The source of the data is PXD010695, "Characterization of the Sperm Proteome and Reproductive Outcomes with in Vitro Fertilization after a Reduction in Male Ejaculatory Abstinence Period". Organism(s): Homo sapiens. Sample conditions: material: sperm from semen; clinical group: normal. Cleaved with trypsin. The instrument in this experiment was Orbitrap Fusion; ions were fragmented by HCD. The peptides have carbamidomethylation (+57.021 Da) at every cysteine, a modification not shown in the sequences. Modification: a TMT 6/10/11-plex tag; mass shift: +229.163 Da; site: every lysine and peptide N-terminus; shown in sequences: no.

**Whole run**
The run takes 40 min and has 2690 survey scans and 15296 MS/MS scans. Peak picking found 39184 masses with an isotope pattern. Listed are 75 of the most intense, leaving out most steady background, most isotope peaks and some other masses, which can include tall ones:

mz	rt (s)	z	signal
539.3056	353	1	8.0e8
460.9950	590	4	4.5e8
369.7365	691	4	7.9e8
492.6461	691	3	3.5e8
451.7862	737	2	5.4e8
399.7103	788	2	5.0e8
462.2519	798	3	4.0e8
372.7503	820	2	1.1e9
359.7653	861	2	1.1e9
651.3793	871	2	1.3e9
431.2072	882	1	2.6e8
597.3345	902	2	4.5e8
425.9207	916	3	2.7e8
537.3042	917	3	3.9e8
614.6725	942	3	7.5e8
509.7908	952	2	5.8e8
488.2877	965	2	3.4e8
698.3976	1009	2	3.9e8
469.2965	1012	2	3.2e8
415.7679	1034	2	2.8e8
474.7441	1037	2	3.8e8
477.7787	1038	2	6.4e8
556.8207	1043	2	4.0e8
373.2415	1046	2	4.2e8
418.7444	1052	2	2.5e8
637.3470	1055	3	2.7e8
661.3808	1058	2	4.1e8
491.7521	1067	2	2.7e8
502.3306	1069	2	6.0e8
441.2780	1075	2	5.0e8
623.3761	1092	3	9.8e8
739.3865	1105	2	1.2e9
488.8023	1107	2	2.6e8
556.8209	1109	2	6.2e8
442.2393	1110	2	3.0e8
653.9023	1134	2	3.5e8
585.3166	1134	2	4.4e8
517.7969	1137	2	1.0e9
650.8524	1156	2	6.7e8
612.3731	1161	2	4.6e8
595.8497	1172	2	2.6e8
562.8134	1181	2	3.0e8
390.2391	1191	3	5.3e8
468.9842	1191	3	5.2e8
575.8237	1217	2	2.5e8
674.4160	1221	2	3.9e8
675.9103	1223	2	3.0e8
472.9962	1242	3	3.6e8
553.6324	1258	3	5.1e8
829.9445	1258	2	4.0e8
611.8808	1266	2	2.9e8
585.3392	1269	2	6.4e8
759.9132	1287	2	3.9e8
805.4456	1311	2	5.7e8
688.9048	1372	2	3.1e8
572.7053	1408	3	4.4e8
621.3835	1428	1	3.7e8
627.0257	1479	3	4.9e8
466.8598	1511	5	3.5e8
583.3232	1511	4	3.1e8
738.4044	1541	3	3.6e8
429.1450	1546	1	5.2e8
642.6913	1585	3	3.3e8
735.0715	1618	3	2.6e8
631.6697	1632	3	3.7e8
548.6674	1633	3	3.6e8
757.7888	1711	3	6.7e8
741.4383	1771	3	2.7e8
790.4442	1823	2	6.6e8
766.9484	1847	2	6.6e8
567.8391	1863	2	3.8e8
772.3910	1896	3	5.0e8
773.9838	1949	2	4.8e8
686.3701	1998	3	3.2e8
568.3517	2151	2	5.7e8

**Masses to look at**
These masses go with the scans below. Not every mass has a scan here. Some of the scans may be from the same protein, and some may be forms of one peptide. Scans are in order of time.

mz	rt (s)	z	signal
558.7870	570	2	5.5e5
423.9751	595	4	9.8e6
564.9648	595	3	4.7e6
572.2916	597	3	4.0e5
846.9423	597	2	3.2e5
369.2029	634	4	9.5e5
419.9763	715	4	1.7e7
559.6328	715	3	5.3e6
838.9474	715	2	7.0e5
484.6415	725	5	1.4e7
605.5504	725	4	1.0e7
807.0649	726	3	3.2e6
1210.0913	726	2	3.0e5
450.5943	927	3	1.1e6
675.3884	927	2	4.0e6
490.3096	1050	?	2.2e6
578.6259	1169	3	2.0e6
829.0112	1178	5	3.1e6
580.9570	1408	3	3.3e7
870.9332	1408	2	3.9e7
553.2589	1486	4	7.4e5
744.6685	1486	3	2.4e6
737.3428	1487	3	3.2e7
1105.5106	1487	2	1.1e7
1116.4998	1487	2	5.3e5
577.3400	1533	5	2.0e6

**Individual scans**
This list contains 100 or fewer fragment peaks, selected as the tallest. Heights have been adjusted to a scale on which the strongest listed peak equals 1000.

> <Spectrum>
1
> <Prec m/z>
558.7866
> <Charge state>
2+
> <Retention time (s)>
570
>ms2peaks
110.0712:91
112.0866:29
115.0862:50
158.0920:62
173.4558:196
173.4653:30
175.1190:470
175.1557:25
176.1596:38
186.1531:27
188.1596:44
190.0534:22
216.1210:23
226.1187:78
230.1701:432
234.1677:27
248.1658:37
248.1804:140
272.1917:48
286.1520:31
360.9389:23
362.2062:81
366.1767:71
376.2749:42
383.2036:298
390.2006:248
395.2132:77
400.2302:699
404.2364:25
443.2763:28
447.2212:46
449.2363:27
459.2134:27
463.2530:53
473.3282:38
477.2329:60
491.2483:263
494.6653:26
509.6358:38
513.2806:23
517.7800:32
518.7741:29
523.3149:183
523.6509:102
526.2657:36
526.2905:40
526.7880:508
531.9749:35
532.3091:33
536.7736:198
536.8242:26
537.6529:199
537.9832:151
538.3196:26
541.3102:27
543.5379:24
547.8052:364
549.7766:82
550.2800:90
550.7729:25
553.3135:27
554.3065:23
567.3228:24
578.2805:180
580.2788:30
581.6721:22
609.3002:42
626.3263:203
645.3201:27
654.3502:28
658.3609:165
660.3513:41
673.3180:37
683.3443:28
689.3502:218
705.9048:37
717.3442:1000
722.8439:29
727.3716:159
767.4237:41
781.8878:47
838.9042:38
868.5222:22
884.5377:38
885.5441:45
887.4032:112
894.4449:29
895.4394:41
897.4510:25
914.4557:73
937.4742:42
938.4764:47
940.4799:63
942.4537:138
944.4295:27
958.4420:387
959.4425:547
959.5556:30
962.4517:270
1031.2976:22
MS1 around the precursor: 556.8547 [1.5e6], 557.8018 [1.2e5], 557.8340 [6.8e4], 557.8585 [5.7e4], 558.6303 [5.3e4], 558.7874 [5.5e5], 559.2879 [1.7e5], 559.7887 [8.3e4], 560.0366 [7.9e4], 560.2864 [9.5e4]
Top hit: CTPEPQR
Assignment confidence: medium, 65%
Other candidates: n/a
From: Arf-GAP with SH3 domain, ANK repeat and PH domain-containing protein 3 (ASAP3, Q8TDY4), if the peptide is right
Explained peaks:
imm(R-NH3): 112.0866
y1-NH3: 158.0920
y1: 175.1190
cleaved tag: 230.1701
y2-NH3: 286.1520
a1: 362.2062
y3-NH3: 383.2036
b1: 390.2006
y3: 400.2302
a2: 463.2530
b2: 491.2483
precursor-H2O 2+: 549.7766
precursor-H2O 2+ isotope: 550.2800
y5-NH3: 609.3002
y5: 626.3263
a4: 689.3502
b4: 717.3442
y6: 727.3716
a6: 914.4557
b6: 942.4537

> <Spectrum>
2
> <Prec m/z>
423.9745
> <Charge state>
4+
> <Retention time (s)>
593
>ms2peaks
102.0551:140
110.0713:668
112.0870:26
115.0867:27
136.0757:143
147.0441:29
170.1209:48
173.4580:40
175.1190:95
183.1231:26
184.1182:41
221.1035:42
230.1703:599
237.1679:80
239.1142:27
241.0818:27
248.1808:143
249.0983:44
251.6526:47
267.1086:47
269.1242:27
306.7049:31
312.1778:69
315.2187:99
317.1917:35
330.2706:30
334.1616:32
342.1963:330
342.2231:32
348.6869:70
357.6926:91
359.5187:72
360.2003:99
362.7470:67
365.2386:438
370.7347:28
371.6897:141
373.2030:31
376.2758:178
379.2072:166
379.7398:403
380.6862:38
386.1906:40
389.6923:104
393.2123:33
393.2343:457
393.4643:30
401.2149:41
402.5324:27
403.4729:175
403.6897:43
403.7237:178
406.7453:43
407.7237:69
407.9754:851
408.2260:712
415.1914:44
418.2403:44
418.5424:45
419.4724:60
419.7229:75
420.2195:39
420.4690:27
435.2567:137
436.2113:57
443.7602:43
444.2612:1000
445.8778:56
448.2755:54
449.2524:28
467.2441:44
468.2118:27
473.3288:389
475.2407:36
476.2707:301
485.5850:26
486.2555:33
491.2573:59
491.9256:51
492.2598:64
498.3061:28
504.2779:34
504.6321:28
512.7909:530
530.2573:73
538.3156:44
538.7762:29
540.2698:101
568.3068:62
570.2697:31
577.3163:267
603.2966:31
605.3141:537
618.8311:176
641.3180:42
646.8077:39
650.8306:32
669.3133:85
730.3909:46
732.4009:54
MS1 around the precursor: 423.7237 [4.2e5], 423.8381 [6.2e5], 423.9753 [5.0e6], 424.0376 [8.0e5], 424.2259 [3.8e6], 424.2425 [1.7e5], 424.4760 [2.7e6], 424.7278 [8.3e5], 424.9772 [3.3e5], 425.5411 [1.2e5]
Top hit: YM[Oxidation]EHEERPK
Assignment confidence: high, 99%
Other candidates: n/a
From: Heat shock 70 kDa protein 4L (HSPA4L, O95757)
Explained peaks:
imm(E): 102.0551
imm(H): 110.0713
imm(R-NH3): 112.0870
imm(Y): 136.0757
cleaved tag: 230.1703
y2 2+: 237.1679
int EH-CO: 239.1142
int EH-H2O: 249.0983
int EH: 267.1086
y3-NH3 2+: 306.7049
y3 2+: 315.2187
y6 3+: 342.1963
a1: 365.2386
y4-H2O 2+: 370.7347
y1: 376.2758
y4 2+: 379.7398
b1: 393.2343
b4 2+: 403.6897
precursor-CH4SO 4+: 407.9754
precursor-CH4SO 4+ isotope: 408.2260
int EER: 415.1914
precursor-H2O 4+: 419.4724
precursor-NH3 4+: 419.7229
y5-H2O 2+: 435.2567
y5 2+: 444.2612
b5 2+: 468.2118
y2: 473.3288
b2-CH4SO: 476.2707
y6-NH3 2+: 504.2779
y6 2+: 512.7909
b2: 540.2698
y7-H2O 2+: 568.3068
y7 2+: 577.3163
b3-CH4SO: 605.3141
y8-CH4SO 2+: 618.8311
a3: 641.3180
y8 2+: 650.8306
b3: 669.3133

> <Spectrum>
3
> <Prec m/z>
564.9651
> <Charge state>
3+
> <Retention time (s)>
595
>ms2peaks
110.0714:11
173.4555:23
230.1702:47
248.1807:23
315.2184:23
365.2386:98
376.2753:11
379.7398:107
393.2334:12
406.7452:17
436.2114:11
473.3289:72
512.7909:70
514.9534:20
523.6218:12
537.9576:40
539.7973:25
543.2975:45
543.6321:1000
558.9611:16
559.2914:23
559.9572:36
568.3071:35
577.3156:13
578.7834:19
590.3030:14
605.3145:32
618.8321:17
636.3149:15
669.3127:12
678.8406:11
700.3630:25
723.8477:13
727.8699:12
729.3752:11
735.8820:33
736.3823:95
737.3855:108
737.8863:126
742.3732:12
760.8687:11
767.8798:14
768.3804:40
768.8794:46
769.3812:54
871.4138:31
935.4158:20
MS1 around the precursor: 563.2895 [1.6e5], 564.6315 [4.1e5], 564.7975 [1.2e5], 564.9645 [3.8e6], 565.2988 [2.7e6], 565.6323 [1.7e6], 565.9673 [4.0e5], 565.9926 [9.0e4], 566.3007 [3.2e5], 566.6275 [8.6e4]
Same neutral mass as scan 2, at another charge and at about the same time. Shared peaks include scan 2's b1, b3, y1, y2, y3 2+, y4 2+, y6 2+ and y7 2+.
Top hit: YM[Oxidation]EHEERPK
Assignment confidence: high, 99%
Other candidates: n/a
From: Heat shock 70 kDa protein 4L (HSPA4L, O95757)
Explained peaks:
imm(H): 110.0714
cleaved tag: 230.1702
y3 2+: 315.2184
a1: 365.2386
y1: 376.2753
y4 2+: 379.7398
b1: 393.2334
y2: 473.3289
y6 2+: 512.7909
precursor-CH4SO 3+: 543.6321
precursor-H2O 3+: 558.9611
precursor-NH3 3+: 559.2914
y7-H2O 2+: 568.3071
y7 2+: 577.3156
b3-CH4SO: 605.3145
b3: 669.3127
b4-CH4SO: 742.3732
b5-CH4SO: 871.4138
b5: 935.4158

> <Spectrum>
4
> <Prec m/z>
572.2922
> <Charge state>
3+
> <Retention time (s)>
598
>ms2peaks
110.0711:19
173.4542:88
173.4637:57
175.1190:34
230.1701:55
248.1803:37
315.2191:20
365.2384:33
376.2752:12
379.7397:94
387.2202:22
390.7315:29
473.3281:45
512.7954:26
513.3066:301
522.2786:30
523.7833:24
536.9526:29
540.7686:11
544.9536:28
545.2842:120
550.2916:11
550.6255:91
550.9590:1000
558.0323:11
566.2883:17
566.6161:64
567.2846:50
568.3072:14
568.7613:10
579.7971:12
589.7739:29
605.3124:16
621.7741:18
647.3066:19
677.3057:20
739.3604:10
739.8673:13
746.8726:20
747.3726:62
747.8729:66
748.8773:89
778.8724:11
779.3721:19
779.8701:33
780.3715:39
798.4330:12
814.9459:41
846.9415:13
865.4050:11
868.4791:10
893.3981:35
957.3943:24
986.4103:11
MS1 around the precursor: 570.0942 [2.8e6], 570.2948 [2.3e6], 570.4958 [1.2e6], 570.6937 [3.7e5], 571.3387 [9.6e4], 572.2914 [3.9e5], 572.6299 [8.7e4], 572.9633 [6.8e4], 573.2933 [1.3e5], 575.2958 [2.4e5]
Top hit: YM[Oxidation]EHEERPK + a sodium ion in place of a proton (+21.982 Da) (site open)
Assignment confidence: low, 40%
Other candidates: n/a
From: Heat shock 70 kDa protein 4L (HSPA4L, O95757), if the peptide is right
Explained peaks:
imm(H): 110.0711
cleaved tag: 230.1701
y3 2+: 315.2191
a1: 365.2384
y1: 376.2752
y4 2+: 379.7397
y2: 473.3281
y6 2+: 512.7954
precursor-CH4SO 3+: 550.9590
precursor-H2O 3+: 566.2883
precursor-NH3 3+: 566.6161
b7 2+: 621.7741
b5-CH4SO: 893.3981
b5: 957.3943

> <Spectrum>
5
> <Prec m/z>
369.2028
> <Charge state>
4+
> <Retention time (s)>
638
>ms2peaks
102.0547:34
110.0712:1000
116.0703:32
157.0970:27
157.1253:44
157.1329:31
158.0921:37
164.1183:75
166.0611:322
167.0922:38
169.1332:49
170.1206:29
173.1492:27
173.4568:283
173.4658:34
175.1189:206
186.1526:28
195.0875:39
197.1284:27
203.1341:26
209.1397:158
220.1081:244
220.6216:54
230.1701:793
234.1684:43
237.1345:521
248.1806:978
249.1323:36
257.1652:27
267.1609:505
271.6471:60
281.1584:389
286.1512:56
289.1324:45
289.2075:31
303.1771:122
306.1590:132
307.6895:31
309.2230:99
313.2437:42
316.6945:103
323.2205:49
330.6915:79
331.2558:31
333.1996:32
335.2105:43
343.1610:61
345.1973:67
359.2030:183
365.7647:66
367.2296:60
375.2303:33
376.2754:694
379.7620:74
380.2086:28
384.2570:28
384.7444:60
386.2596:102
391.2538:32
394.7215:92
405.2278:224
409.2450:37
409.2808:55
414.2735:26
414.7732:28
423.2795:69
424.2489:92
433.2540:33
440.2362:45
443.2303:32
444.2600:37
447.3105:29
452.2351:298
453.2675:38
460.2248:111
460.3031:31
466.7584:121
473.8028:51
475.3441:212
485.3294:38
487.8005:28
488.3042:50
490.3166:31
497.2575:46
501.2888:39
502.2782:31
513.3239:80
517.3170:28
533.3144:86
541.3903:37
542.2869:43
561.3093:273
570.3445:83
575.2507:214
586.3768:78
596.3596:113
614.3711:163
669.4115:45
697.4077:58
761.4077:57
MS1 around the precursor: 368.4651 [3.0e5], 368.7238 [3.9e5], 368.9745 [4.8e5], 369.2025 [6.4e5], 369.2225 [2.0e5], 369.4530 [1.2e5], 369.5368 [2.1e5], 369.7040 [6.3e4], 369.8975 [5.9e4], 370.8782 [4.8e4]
Top hit: DDDKHVMR
Assignment confidence: high, 99%
Other candidates: n/a
From: Coiled-coil domain-containing protein 124 (CCDC124, Q96CT7)
Explained peaks:
imm(H): 110.0712
y1-NH3: 158.0921
y1: 175.1189
cleaved tag: 230.1701
y4 2+: 271.6471
y2-NH3: 289.1324
y2: 306.1590
b1: 345.1973
y3: 405.2278
b2: 460.2248
b4 2+: 466.7584
y4: 542.2869
b3: 575.2507

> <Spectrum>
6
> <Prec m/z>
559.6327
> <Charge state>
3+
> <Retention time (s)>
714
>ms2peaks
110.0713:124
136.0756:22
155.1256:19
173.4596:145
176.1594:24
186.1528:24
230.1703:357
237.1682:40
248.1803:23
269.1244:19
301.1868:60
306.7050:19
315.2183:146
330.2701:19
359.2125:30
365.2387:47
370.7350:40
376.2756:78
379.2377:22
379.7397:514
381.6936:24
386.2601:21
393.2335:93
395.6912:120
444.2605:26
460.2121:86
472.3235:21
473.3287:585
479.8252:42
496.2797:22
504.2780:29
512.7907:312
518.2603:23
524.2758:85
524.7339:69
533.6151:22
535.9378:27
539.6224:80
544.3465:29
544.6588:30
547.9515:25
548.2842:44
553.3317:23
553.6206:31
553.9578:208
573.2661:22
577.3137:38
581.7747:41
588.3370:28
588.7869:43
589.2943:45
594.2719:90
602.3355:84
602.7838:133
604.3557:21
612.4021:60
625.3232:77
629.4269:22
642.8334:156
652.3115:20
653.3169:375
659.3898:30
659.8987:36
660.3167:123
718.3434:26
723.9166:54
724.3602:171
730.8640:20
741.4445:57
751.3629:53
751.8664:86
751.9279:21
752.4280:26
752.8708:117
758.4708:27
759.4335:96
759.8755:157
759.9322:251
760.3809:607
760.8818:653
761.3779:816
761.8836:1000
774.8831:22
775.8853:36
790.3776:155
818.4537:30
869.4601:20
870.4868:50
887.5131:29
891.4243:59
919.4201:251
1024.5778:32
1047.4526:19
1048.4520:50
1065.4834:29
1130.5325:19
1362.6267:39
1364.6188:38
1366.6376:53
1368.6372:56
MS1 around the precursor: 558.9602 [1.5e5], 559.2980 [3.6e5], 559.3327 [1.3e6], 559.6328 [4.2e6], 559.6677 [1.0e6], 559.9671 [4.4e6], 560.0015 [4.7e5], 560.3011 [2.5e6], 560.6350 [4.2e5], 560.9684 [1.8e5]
Against scan 2, the neutral mass is about 15.99 Da lighter. Recurring here: that scan's y1, y2, y2 2+, y3 2+, y4 2+, y5 2+, y6 2+ and y7 2+. Shifted by that mass, divided by the ion's charge: scan 2's b2 to 524.2758, b3 to 653.3169, b4 2+ to 395.6912, b5 2+ to 460.2121, y8 2+ to 642.8334.
Top hit: YMEHEERPK
Assignment confidence: high, 99%
Other candidates: n/a
From: Heat shock 70 kDa protein 4L (HSPA4L, O95757)
Explained peaks:
imm(H): 110.0713
imm(Y): 136.0756
cleaved tag: 230.1703
y2 2+: 237.1682
y3-NH3 2+: 306.7050
y3 2+: 315.2183
a1: 365.2387
y4-H2O 2+: 370.7350
y1: 376.2756
y4 2+: 379.7397
b1: 393.2335
b4 2+: 395.6912
y5 2+: 444.2605
b5 2+: 460.2121
y2: 473.3287
a2: 496.2797
y6-NH3 2+: 504.2780
y6 2+: 512.7907
b2: 524.2758
b6 2+: 524.7339
precursor-NH3 3+: 553.9578
y7 2+: 577.3137
b7-NH3 2+: 594.2719
b7 2+: 602.7838
y3-NH3: 612.4021
a3: 625.3232
y3: 629.4269
y8 2+: 642.8334
b3: 653.3169
y4-NH3: 741.4445
y4: 758.4708
b4: 790.3776
y5-NH3: 870.4868
y5: 887.5131
a5: 891.4243
b5: 919.4201
y6: 1024.5778
b6: 1048.4520

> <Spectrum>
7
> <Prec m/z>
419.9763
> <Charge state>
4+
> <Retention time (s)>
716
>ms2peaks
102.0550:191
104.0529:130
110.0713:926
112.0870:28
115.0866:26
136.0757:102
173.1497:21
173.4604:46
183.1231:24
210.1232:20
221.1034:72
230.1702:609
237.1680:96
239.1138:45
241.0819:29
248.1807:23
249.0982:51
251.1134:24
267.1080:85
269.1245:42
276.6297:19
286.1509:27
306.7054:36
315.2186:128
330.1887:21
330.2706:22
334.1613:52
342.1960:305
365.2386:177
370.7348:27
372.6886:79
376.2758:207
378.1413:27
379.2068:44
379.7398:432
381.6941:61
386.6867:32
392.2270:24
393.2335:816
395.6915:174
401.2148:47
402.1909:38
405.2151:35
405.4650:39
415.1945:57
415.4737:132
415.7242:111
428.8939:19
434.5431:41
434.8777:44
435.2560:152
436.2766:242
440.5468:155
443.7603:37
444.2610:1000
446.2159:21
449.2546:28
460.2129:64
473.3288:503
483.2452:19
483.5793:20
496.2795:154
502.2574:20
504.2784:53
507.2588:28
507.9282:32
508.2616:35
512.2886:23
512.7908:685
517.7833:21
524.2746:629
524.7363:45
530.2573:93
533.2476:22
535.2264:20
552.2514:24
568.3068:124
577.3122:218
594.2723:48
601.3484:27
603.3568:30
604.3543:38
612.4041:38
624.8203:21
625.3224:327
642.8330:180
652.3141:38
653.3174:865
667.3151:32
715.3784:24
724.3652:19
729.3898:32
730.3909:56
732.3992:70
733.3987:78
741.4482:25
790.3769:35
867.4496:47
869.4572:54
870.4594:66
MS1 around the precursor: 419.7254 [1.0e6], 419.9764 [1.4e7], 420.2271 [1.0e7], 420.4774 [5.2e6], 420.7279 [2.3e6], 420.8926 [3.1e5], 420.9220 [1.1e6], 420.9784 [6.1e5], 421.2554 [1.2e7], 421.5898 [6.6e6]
The same neutral mass as scan 6, in a different charge state and at about the same time. The peaks in common include scan 6's y2, y2 2+, y3 2+, y4 2+, y5 2+, y6 2+, y7 2+ and y8 2+.
Top hit: YMEHEERPK
Assignment confidence: high, 99%
Other candidates: n/a
From: Heat shock 70 kDa protein 4L (HSPA4L, O95757)
Explained peaks:
imm(E): 102.0550
imm(M): 104.0529
imm(H): 110.0713
imm(R-NH3): 112.0870
imm(Y): 136.0757
cleaved tag: 230.1702
y2 2+: 237.1680
int EH-CO: 239.1138
int EH-H2O: 249.0982
int EH: 267.1080
int ER: 286.1509
y3-NH3 2+: 306.7054
y3 2+: 315.2186
y6 3+: 342.1960
a1: 365.2386
y4-H2O 2+: 370.7348
y1: 376.2758
y4 2+: 379.7398
b4-H2O 2+: 386.6867
b1: 393.2335
b4 2+: 395.6915
b7 3+: 402.1909
int EER: 415.1945
precursor-H2O 4+: 415.4737
precursor-NH3 4+: 415.7242
y8 3+: 428.8939
b8 3+: 434.5431
b8 3+ isotope: 434.8777
y5-H2O 2+: 435.2560
y5 2+: 444.2610
b5 2+: 460.2129
y2: 473.3288
a2: 496.2795
y6-NH3 2+: 504.2784
y6 2+: 512.7908
b2: 524.2746
b6 2+: 524.7363
int HEER: 552.2514
y7-H2O 2+: 568.3068
y7 2+: 577.3122
b7-NH3 2+: 594.2723
y3-NH3: 612.4041
a3: 625.3224
y8 2+: 642.8330
b3: 653.3174
y4-NH3: 741.4482
b4: 790.3769

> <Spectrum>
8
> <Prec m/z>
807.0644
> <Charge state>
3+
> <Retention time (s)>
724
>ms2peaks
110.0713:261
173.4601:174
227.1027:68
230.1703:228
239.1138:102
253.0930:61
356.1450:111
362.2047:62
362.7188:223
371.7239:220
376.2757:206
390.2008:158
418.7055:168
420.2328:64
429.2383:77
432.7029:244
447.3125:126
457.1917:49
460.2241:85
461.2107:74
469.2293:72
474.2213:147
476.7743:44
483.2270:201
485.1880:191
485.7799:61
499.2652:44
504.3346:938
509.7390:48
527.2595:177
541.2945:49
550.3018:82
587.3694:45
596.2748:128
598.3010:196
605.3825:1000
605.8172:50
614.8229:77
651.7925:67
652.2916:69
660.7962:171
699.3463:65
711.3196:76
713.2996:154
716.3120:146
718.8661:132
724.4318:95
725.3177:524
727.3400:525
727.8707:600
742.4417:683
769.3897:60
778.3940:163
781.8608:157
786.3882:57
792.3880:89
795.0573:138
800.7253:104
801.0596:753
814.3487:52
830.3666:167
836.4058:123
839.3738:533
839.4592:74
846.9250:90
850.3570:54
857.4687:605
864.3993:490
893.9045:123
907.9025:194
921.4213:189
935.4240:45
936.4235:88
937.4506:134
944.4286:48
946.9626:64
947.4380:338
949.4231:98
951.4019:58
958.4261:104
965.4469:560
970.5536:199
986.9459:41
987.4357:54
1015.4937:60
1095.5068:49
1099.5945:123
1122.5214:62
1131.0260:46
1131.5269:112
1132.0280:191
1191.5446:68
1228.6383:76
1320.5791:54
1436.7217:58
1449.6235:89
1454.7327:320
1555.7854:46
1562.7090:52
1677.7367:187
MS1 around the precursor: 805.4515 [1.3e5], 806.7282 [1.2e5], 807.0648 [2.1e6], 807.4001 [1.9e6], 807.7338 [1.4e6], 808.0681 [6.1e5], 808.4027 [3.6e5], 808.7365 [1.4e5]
Top hit: CHAEHTPEEEIDHTGAK
Assignment confidence: high, 99%
Other candidates: n/a
From: Heat shock 70 kDa protein 4L (HSPA4L, O95757)
Explained peaks:
imm(H): 110.0713
int PE: 227.1027
cleaved tag: 230.1703
int HT: 239.1138
int DH: 253.0930
int PEE: 356.1450
a1: 362.2047
y5-H2O 2+: 362.7188
y5 2+: 371.7239
y1: 376.2757
b1: 390.2008
y6-H2O 2+: 420.2328
y6 2+: 429.2383
b5 2+: 432.7029
y2: 447.3125
int TPEE: 457.1917
b6-H2O 2+: 474.2213
y7-H2O 2+: 476.7743
b6 2+: 483.2270
int PEEE: 485.1880
y7 2+: 485.7799
a2: 499.2652
y3: 504.3346
b2: 527.2595
y8-H2O 2+: 541.2945
y8 2+: 550.3018
y4-H2O: 587.3694
b8 2+: 596.2748
b3: 598.3010
y4: 605.3825
y9-H2O 2+: 605.8172
y9 2+: 614.8229
b9-H2O 2+: 651.7925
b9-H2O 2+ isotope: 652.2916
b9 2+: 660.7962
a4: 699.3463
int PEEEID: 713.2996
b10-H2O 2+: 716.3120
y11-H2O 2+: 718.8661
y5-H2O: 724.4318
b10 2+: 725.3177
b4: 727.3400
y11 2+: 727.8707
y5: 742.4417
y12-H2O 2+: 769.3897
y12 2+: 778.3940
b11 2+: 781.8608
precursor-H2O 3+: 801.0596
b12-H2O 2+: 830.3666
a5: 836.4058
b12 2+: 839.3738
y6-H2O: 839.4592
y13 2+: 846.9250
y6: 857.4687
b5: 864.3993
b13 2+: 907.9025
a6: 937.4506
y15 2+: 946.9626
b6-H2O: 947.4380
b14-H2O 2+: 949.4231
b14 2+: 958.4261
b6: 965.4469
y7: 970.5536
b15 2+: 986.9459
y16 2+: 1015.4937
y8: 1099.5945
b8: 1191.5446
y9: 1228.6383
b9: 1320.5791
y11-H2O: 1436.7217
b10: 1449.6235
y11: 1454.7327
y12: 1555.7854
b11: 1562.7090
b12: 1677.7367

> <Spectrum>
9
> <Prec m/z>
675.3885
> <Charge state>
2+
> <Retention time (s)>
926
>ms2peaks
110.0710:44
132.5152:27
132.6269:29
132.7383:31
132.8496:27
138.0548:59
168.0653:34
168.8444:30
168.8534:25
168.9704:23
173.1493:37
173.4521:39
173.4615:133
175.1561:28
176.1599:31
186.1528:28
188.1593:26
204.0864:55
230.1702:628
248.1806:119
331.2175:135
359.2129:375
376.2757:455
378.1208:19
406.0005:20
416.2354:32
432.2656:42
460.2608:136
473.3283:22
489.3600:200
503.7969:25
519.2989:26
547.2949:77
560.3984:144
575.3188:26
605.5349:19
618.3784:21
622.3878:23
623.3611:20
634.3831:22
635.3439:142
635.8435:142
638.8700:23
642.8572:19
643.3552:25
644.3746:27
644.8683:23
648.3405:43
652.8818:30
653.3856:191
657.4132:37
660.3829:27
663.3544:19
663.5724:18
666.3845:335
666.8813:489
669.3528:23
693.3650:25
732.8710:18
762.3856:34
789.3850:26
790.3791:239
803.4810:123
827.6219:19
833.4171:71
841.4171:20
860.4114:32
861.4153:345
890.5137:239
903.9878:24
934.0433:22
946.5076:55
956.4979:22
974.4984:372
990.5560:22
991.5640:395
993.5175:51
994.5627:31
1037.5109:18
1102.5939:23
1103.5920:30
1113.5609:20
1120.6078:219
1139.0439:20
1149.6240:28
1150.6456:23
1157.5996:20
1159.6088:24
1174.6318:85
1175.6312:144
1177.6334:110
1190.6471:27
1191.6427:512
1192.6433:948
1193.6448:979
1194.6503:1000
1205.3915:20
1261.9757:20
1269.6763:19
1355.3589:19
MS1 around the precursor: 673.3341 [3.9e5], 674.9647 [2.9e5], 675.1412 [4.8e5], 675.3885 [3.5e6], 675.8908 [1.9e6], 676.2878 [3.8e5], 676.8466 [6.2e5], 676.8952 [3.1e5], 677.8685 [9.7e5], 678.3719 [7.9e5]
Top hit: ETSENALK
Assignment confidence: high, 98%
Other candidates: n/a
From: Heat shock 70 kDa protein 4L (HSPA4L, O95757)
Explained peaks:
cleaved tag: 230.1702
a1: 331.2175
b1: 359.2129
y1: 376.2757
a2: 432.2656
b2: 460.2608
y2: 489.3600
a3: 519.2989
b3: 547.2949
y3: 560.3984
y4-NH3: 657.4132
precursor-H2O 2+: 666.3845
precursor-H2O 2+ isotope: 666.8813
a5: 762.3856
b5: 790.3791
y5: 803.4810
a6: 833.4171
b6: 861.4153
y6: 890.5137
a7: 946.5076
b7-H2O: 956.4979
b7: 974.4984
y7: 991.5640

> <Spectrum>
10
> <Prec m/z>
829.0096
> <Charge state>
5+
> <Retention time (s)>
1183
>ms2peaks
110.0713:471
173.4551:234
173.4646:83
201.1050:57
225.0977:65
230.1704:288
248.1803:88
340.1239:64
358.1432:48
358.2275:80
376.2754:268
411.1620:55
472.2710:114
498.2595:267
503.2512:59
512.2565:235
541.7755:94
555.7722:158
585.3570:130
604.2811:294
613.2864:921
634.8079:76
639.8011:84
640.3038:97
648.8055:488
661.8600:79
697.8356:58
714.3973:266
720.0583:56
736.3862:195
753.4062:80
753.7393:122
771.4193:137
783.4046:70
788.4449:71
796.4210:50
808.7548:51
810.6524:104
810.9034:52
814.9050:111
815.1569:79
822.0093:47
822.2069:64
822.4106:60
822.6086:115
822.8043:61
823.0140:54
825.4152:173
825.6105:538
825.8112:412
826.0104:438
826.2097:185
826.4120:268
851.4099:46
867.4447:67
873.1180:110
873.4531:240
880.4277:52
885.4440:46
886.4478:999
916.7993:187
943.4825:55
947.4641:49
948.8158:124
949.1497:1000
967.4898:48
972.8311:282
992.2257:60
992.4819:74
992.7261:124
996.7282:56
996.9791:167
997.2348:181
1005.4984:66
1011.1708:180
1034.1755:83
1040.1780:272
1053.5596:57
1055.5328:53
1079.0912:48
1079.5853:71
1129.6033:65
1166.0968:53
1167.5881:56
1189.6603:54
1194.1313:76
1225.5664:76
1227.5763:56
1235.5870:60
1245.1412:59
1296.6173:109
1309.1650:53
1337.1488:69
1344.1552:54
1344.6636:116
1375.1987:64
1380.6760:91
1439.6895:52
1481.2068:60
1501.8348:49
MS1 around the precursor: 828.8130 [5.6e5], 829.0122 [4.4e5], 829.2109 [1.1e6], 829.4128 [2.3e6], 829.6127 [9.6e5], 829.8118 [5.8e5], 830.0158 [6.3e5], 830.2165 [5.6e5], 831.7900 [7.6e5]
Top hit: QNLEGDHSDAPMETETSFKNENKDNMDK
Assignment confidence: high, 99%
Other candidates: n/a
From: Heat shock 70 kDa protein 4L (HSPA4L, O95757)
Explained peaks:
imm(H): 110.0713
int HS: 225.0977
cleaved tag: 230.1704
int DHS: 340.1239
int PME: 358.1432
b1: 358.2275
y1: 376.2754
int HSDA: 411.1620
b2: 472.2710
b7-H2O 2+: 503.2512
b7 2+: 512.2565
b8 2+: 555.7722
b3: 585.3570
b9-H2O 2+: 604.2811
b9 2+: 613.2864
b10-H2O 2+: 639.8011
b10-H2O 2+ isotope: 640.3038
b10 2+: 648.8055
y7 2+: 661.8600
b4: 714.3973
y4: 736.3862
y13 3+: 753.4062
y13 3+ isotope: 753.7393
b5: 771.4193
y9 2+: 783.4046
y14 3+: 796.4210
precursor-H2O 5+: 825.4152
precursor-NH3 5+: 825.6105
precursor-NH3 5+ isotope: 825.8112
precursor-NH3 5+ 2nd isotope: 826.0104
precursor-NH3 5+ 3rd isotope: 826.2097
y5: 851.4099
y16 3+: 873.1180
y16 3+ isotope: 873.4531
b6: 886.4478
y17 3+: 916.7993
y18 3+: 949.1497
y19 3+: 972.8311
b7-H2O: 1005.4984
y20 3+: 1011.1708
y21 3+: 1040.1780
y12 2+: 1079.0912
y12 2+ isotope: 1079.5853
y13 2+: 1129.6033
y14 2+: 1194.1313
b9: 1225.5664
y16 2+: 1309.1650

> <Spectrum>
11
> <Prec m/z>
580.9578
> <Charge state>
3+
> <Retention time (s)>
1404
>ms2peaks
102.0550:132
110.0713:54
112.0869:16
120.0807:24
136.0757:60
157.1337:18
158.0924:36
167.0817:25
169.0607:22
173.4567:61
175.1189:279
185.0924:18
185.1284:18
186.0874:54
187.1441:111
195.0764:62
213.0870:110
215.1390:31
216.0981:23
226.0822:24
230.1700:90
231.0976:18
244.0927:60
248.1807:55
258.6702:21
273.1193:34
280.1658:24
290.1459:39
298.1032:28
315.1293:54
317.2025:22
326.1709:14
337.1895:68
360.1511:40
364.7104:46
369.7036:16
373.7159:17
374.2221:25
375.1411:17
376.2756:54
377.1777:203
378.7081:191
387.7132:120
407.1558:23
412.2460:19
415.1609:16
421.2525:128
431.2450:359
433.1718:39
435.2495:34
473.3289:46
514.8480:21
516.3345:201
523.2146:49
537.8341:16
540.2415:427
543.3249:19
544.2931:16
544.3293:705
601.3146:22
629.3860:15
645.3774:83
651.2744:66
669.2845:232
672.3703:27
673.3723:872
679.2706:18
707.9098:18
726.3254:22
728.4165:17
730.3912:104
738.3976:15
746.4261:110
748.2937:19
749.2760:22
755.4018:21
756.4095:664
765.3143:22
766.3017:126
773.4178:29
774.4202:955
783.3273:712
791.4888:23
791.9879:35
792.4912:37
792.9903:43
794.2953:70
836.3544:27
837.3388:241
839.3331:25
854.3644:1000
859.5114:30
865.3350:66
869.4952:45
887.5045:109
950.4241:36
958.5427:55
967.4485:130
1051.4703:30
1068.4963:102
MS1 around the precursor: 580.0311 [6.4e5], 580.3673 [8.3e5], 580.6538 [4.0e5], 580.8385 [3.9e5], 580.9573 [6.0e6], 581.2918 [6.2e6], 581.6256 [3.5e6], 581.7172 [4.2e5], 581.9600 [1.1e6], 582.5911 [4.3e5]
Top hit: SGGIETIANEYSDR
Assignment confidence: high, 99%
Other candidates: n/a
From: Heat shock 70 kDa protein 4L (HSPA4L, O95757)
Explained peaks:
imm(E): 102.0550
imm(R-NH3): 112.0869
imm(Y): 136.0757
int IA-CO: 157.1337
y1-NH3: 158.0924
y1: 175.1189
int IA: 185.1284
int AN: 186.0874
int TI-CO: 187.1441
int ET-H2O: 213.0870
int TI: 215.1390
int NE-CO: 216.0981
int NE-H2O: 226.0822
cleaved tag: 230.1700
int ET: 231.0976
int NE: 244.0927
y2-NH3: 273.1193
y2: 290.1459
int ANE: 315.1293
b1: 317.2025
y3-NH3: 360.1511
b2: 374.2221
y3: 377.1777
int NEY: 407.1558
b3: 431.2450
a4: 516.3345
y4-NH3: 523.2146
y4: 540.2415
b4: 544.3293
a5: 645.3774
y5-H2O: 651.2744
y5: 669.2845
b5: 673.3723
a6: 746.4261
b6-H2O: 756.4095
y6-H2O: 765.3143
y6-NH3: 766.3017
b6: 774.4202
y6: 783.3273
y7-H2O: 836.3544
y7-NH3: 837.3388
y7: 854.3644
a7: 859.5114
b7-H2O: 869.4952
b7: 887.5045
y8-NH3: 950.4241
b8: 958.5427
y8: 967.4485
y9-NH3: 1051.4703
y9: 1068.4963

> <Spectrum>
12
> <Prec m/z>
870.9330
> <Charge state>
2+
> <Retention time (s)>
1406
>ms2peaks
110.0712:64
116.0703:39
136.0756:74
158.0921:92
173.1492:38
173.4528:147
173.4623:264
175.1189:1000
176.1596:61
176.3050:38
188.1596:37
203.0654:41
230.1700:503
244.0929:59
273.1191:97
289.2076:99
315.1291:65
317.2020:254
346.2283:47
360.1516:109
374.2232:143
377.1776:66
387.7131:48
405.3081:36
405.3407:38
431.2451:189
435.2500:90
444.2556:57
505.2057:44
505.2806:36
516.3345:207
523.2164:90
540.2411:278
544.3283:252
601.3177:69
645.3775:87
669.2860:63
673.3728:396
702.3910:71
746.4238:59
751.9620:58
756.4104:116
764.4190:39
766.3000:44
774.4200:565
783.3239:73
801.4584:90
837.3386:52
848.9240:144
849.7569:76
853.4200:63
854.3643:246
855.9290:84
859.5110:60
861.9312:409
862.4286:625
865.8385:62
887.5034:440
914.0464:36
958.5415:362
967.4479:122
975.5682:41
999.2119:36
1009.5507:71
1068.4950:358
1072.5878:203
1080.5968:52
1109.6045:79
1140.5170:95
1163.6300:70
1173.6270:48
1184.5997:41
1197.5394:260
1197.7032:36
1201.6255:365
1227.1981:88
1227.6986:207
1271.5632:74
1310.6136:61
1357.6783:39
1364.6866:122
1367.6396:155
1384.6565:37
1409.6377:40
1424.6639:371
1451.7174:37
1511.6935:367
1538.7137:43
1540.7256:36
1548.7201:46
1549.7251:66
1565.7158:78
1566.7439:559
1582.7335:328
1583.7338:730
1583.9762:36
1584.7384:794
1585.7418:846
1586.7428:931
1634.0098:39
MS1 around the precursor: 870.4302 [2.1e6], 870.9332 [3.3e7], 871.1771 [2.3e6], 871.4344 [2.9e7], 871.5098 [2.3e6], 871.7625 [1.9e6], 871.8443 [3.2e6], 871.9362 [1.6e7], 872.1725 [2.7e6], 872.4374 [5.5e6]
Same neutral mass as scan 11, in a different charge state and at about the same time. Recurring here: scan 11's y1, y3, y4, y5, y6, y7, y8 and y9.
Top hit: SGGIETIANEYSDR
Assignment confidence: high, 99%
Other candidates: n/a
From: Heat shock 70 kDa protein 4L (HSPA4L, O95757)
Explained peaks:
imm(Y): 136.0756
y1-NH3: 158.0921
y1: 175.1189
int SD: 203.0654
cleaved tag: 230.1700
int NE: 244.0929
y2-NH3: 273.1191
a1: 289.2076
int ANE: 315.1291
b1: 317.2020
a2: 346.2283
y3-NH3: 360.1516
b2: 374.2232
y3: 377.1776
b3: 431.2451
a4: 516.3345
y4-NH3: 523.2164
y4: 540.2411
b4: 544.3283
a5: 645.3775
y5: 669.2860
b5: 673.3728
a6: 746.4238
b6-H2O: 756.4104
y6-NH3: 766.3000
b6: 774.4200
y6: 783.3239
y7-NH3: 837.3386
y7: 854.3643
a7: 859.5110
precursor-H2O 2+: 861.9312
precursor-H2O 2+ isotope: 862.4286
b7: 887.5034
b8: 958.5415
y8: 967.4479
y9: 1068.4950
b9: 1072.5878
a10: 1173.6270
b10-NH3: 1184.5997
y10: 1197.5394
b10: 1201.6255
y11: 1310.6136
b11: 1364.6866
y12: 1367.6396
y13: 1424.6639
b12: 1451.7174
b13-NH3: 1549.7251
b13: 1566.7439

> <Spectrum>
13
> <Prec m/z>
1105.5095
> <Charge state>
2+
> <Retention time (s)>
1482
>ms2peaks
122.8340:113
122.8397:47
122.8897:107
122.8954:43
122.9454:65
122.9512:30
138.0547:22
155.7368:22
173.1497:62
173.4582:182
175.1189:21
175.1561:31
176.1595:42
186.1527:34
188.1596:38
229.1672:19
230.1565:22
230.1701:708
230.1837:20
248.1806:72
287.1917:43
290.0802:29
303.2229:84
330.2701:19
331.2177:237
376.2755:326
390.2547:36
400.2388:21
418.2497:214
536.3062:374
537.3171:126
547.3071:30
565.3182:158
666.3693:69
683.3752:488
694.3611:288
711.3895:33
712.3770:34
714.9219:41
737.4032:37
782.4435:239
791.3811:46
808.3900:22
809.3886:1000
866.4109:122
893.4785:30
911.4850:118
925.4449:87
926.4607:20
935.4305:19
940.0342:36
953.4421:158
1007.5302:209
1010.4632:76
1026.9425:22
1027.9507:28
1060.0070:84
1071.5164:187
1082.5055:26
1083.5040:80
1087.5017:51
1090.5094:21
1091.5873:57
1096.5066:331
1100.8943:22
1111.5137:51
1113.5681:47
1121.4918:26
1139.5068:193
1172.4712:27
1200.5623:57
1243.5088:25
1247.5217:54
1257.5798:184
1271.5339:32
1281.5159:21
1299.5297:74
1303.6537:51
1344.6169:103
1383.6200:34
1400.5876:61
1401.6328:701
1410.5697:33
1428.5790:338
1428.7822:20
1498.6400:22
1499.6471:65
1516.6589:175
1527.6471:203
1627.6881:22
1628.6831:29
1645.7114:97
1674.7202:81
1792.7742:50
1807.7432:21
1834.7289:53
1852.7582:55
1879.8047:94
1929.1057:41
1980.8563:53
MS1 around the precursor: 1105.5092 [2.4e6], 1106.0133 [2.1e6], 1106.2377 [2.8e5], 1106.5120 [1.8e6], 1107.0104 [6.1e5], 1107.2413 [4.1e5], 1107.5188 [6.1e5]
Top hit: TSFEDGSGECEVFCK
Assignment confidence: high, 99%
Other candidates: n/a
From: Heat shock 70 kDa protein 4L (HSPA4L, O95757)
Explained peaks:
cleaved tag: 230.1701
int EC: 290.0802
a1: 303.2229
b1: 331.2177
y1: 376.2755
a2: 390.2547
b2-H2O: 400.2388
b2: 418.2497
y2: 536.3062
b3-H2O: 547.3071
b3: 565.3182
a4: 666.3693
y3: 683.3752
b4: 694.3611
y4: 782.4435
b5-H2O: 791.3811
b5: 809.3886
b6: 866.4109
y5-H2O: 893.4785
y5: 911.4850
a7: 925.4449
b7-H2O: 935.4305
b7: 953.4421
b8: 1010.4632
y6: 1071.5164
precursor-H2O 2+: 1096.5066
a9: 1111.5137
b9-H2O: 1121.4918
b9: 1139.5068
y7: 1200.5623
y8: 1257.5798
a10: 1271.5339
b10-H2O: 1281.5159
b10: 1299.5297
y9: 1344.6169
y10-H2O: 1383.6200
a11: 1400.5876
y10: 1401.6328
b11-H2O: 1410.5697
b11: 1428.5790
y11-H2O: 1498.6400
y11-NH3: 1499.6471
y11: 1516.6589
b12: 1527.6471
y12-H2O: 1627.6881
y12-NH3: 1628.6831
y12: 1645.7114
b13: 1674.7202
y13: 1792.7742
y14: 1879.8047

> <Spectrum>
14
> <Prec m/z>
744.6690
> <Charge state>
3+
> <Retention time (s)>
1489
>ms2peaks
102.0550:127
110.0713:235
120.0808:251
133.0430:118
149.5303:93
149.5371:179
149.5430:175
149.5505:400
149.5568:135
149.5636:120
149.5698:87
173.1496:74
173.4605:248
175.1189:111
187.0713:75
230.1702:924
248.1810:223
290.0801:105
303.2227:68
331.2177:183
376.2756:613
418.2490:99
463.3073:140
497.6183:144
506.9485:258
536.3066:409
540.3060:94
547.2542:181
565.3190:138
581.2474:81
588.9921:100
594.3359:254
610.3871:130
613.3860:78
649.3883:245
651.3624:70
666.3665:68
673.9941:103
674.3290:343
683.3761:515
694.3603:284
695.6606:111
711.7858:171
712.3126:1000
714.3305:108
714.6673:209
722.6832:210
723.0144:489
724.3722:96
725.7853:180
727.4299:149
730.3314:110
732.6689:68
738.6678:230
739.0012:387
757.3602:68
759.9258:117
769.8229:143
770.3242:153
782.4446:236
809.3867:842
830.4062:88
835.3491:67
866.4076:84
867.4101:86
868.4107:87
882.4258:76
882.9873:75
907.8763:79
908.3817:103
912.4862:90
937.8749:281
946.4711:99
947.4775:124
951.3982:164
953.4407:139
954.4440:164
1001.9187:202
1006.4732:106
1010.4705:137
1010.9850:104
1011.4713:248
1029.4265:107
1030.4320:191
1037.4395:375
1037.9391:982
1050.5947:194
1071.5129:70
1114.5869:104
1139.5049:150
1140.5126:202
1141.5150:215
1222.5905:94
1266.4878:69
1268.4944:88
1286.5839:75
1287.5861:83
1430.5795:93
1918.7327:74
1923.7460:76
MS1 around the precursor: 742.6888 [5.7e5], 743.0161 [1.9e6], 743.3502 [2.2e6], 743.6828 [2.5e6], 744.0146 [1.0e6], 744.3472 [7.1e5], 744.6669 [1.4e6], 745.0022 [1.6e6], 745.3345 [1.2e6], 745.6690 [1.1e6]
Compared with scan 13, this peptide measures about 21.98 Da heavier. Recurring here: that scan's b6, b7, b8, y1, y2, y3, y4 and y6.
Top hit: TSFEDGSGECEVFCK and a sodium ion in place of a proton (+21.982 Da), position not fixed by the fragments
Assignment confidence: fairly high, 90%
Other candidates: n/a
From: Heat shock 70 kDa protein 4L (HSPA4L, O95757)
Explained peaks:
imm(E): 102.0550
imm(F): 120.0808
imm(C(cam)): 133.0430
cleaved tag: 230.1702
a1: 303.2227
b1: 331.2177
y1: 376.2756
b2: 418.2490
y2: 536.3066
b3: 565.3190
a4: 666.3665
y3: 683.3761
b4: 694.3603
y10 2+: 712.3126
precursor-H2O 3+: 738.6678
precursor-NH3 3+: 739.0012
y11 2+: 769.8229
y11 2+ isotope: 770.3242
y4: 782.4446
b5: 809.3867
b6: 866.4076
b6 isotope: 867.4101
b6 2nd isotope: 868.4107
y13 2+: 907.8763
y13 2+ isotope: 908.3817
y14 2+: 951.3982
b7: 953.4407
b7 isotope: 954.4440
b8: 1010.4705
y6: 1071.5129

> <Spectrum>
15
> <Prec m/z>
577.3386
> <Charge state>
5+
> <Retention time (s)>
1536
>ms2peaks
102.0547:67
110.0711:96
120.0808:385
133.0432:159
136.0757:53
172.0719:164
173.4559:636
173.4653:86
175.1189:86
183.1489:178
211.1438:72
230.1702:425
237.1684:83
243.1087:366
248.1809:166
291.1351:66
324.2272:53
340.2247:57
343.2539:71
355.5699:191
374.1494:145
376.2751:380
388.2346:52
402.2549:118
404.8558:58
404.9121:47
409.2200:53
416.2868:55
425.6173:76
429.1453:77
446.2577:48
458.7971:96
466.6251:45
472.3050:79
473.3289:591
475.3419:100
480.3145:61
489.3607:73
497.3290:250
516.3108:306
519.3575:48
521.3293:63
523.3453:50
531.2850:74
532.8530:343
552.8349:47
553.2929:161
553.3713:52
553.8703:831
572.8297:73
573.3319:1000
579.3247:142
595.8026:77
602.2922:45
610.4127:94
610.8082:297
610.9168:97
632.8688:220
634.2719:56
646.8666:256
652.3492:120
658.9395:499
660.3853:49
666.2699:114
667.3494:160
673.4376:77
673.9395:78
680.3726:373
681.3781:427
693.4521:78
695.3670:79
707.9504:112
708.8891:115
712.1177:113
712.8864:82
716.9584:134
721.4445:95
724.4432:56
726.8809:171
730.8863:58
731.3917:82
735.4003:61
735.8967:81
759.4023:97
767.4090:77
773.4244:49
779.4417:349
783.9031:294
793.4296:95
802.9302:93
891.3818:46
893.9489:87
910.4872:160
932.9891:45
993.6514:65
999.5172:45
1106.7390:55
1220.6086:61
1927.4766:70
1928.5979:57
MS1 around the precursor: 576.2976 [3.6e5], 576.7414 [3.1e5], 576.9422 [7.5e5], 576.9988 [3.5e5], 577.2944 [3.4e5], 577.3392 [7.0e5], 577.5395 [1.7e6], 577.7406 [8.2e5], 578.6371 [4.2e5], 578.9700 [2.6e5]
Top hit: SKELDNFCNPIIYKPK
Assignment confidence: high, 99%
Other candidates: n/a
From: Heat shock 70 kDa protein 4L (HSPA4L, O95757)
Explained peaks:
imm(E): 102.0547
imm(F): 120.0808
imm(C(cam)): 133.0432
imm(Y): 136.0757
cleaved tag: 230.1702
y2 2+: 237.1684
int PII: 324.2272
y1: 376.2751
b3 2+: 402.2549
b4 2+: 458.7971
y2: 473.3289
y4 2+: 497.3290
b5 2+: 516.3108
y5 2+: 553.8703
b6 2+: 573.3319
y6 2+: 610.4127
y6 2+ isotope: 610.9168
b7 2+: 646.8666
y7 2+: 658.9395
b8 2+: 726.8809
b9 2+: 783.9031
y4: 993.6514
y5: 1106.7390

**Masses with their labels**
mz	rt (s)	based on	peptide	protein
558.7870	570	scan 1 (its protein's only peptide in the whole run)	CTPEPQR (uncertain)	ASAP3, if the peptide is right (rests on one peptide)
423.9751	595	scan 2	YM[Oxidation]EHEERPK	HSPA4L
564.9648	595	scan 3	YM[Oxidation]EHEERPK	HSPA4L
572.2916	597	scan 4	YM[Oxidation]EHEERPK with a sodium ion in place of a proton (+21.982 Da) (unlocalised) (only a guess)	HSPA4L, if the peptide is right
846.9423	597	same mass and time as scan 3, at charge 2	YM[Oxidation]EHEERPK	HSPA4L
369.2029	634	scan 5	DDDKHVMR	CCDC124
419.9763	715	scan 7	YMEHEERPK	HSPA4L
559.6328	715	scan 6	YMEHEERPK	HSPA4L
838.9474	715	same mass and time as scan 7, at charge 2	YMEHEERPK	HSPA4L
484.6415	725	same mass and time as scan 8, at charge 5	CHAEHTPEEEIDHTGAK	HSPA4L
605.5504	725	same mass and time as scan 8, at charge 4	CHAEHTPEEEIDHTGAK	HSPA4L
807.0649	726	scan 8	CHAEHTPEEEIDHTGAK	HSPA4L
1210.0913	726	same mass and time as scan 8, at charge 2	CHAEHTPEEEIDHTGAK	HSPA4L
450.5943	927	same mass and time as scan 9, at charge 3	ETSENALK	HSPA4L
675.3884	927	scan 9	ETSENALK	HSPA4L
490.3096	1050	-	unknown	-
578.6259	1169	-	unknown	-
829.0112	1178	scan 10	QNLEGDHSDAPMETETSFKNENKDNMDK	HSPA4L
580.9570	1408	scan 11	SGGIETIANEYSDR	HSPA4L
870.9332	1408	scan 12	SGGIETIANEYSDR	HSPA4L
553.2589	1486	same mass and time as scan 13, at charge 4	TSFEDGSGECEVFCK	HSPA4L
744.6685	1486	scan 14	TSFEDGSGECEVFCK with a sodium ion in place of a proton (+21.982 Da); the site is not settled	HSPA4L
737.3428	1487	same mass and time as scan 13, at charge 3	TSFEDGSGECEVFCK	HSPA4L
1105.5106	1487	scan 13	TSFEDGSGECEVFCK	HSPA4L
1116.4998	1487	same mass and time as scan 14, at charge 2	TSFEDGSGECEVFCK, carrying a sodium ion in place of a proton (+21.982 Da) at an undetermined site	HSPA4L
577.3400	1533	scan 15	SKELDNFCNPIIYKPK	HSPA4L

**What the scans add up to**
- Scans 2, 3, 6, 7, 8, 9, 10, 11, 12, 13, 14 and 15: 7 peptides of Heat shock 70 kDa protein 4L (HSPA4L, O95757). These scans cover residues 20-33, 127-134, 408-422, 501-528, 540-556, 692-700 and 775-790 of its 839 residues. Scan 4 may belong here too.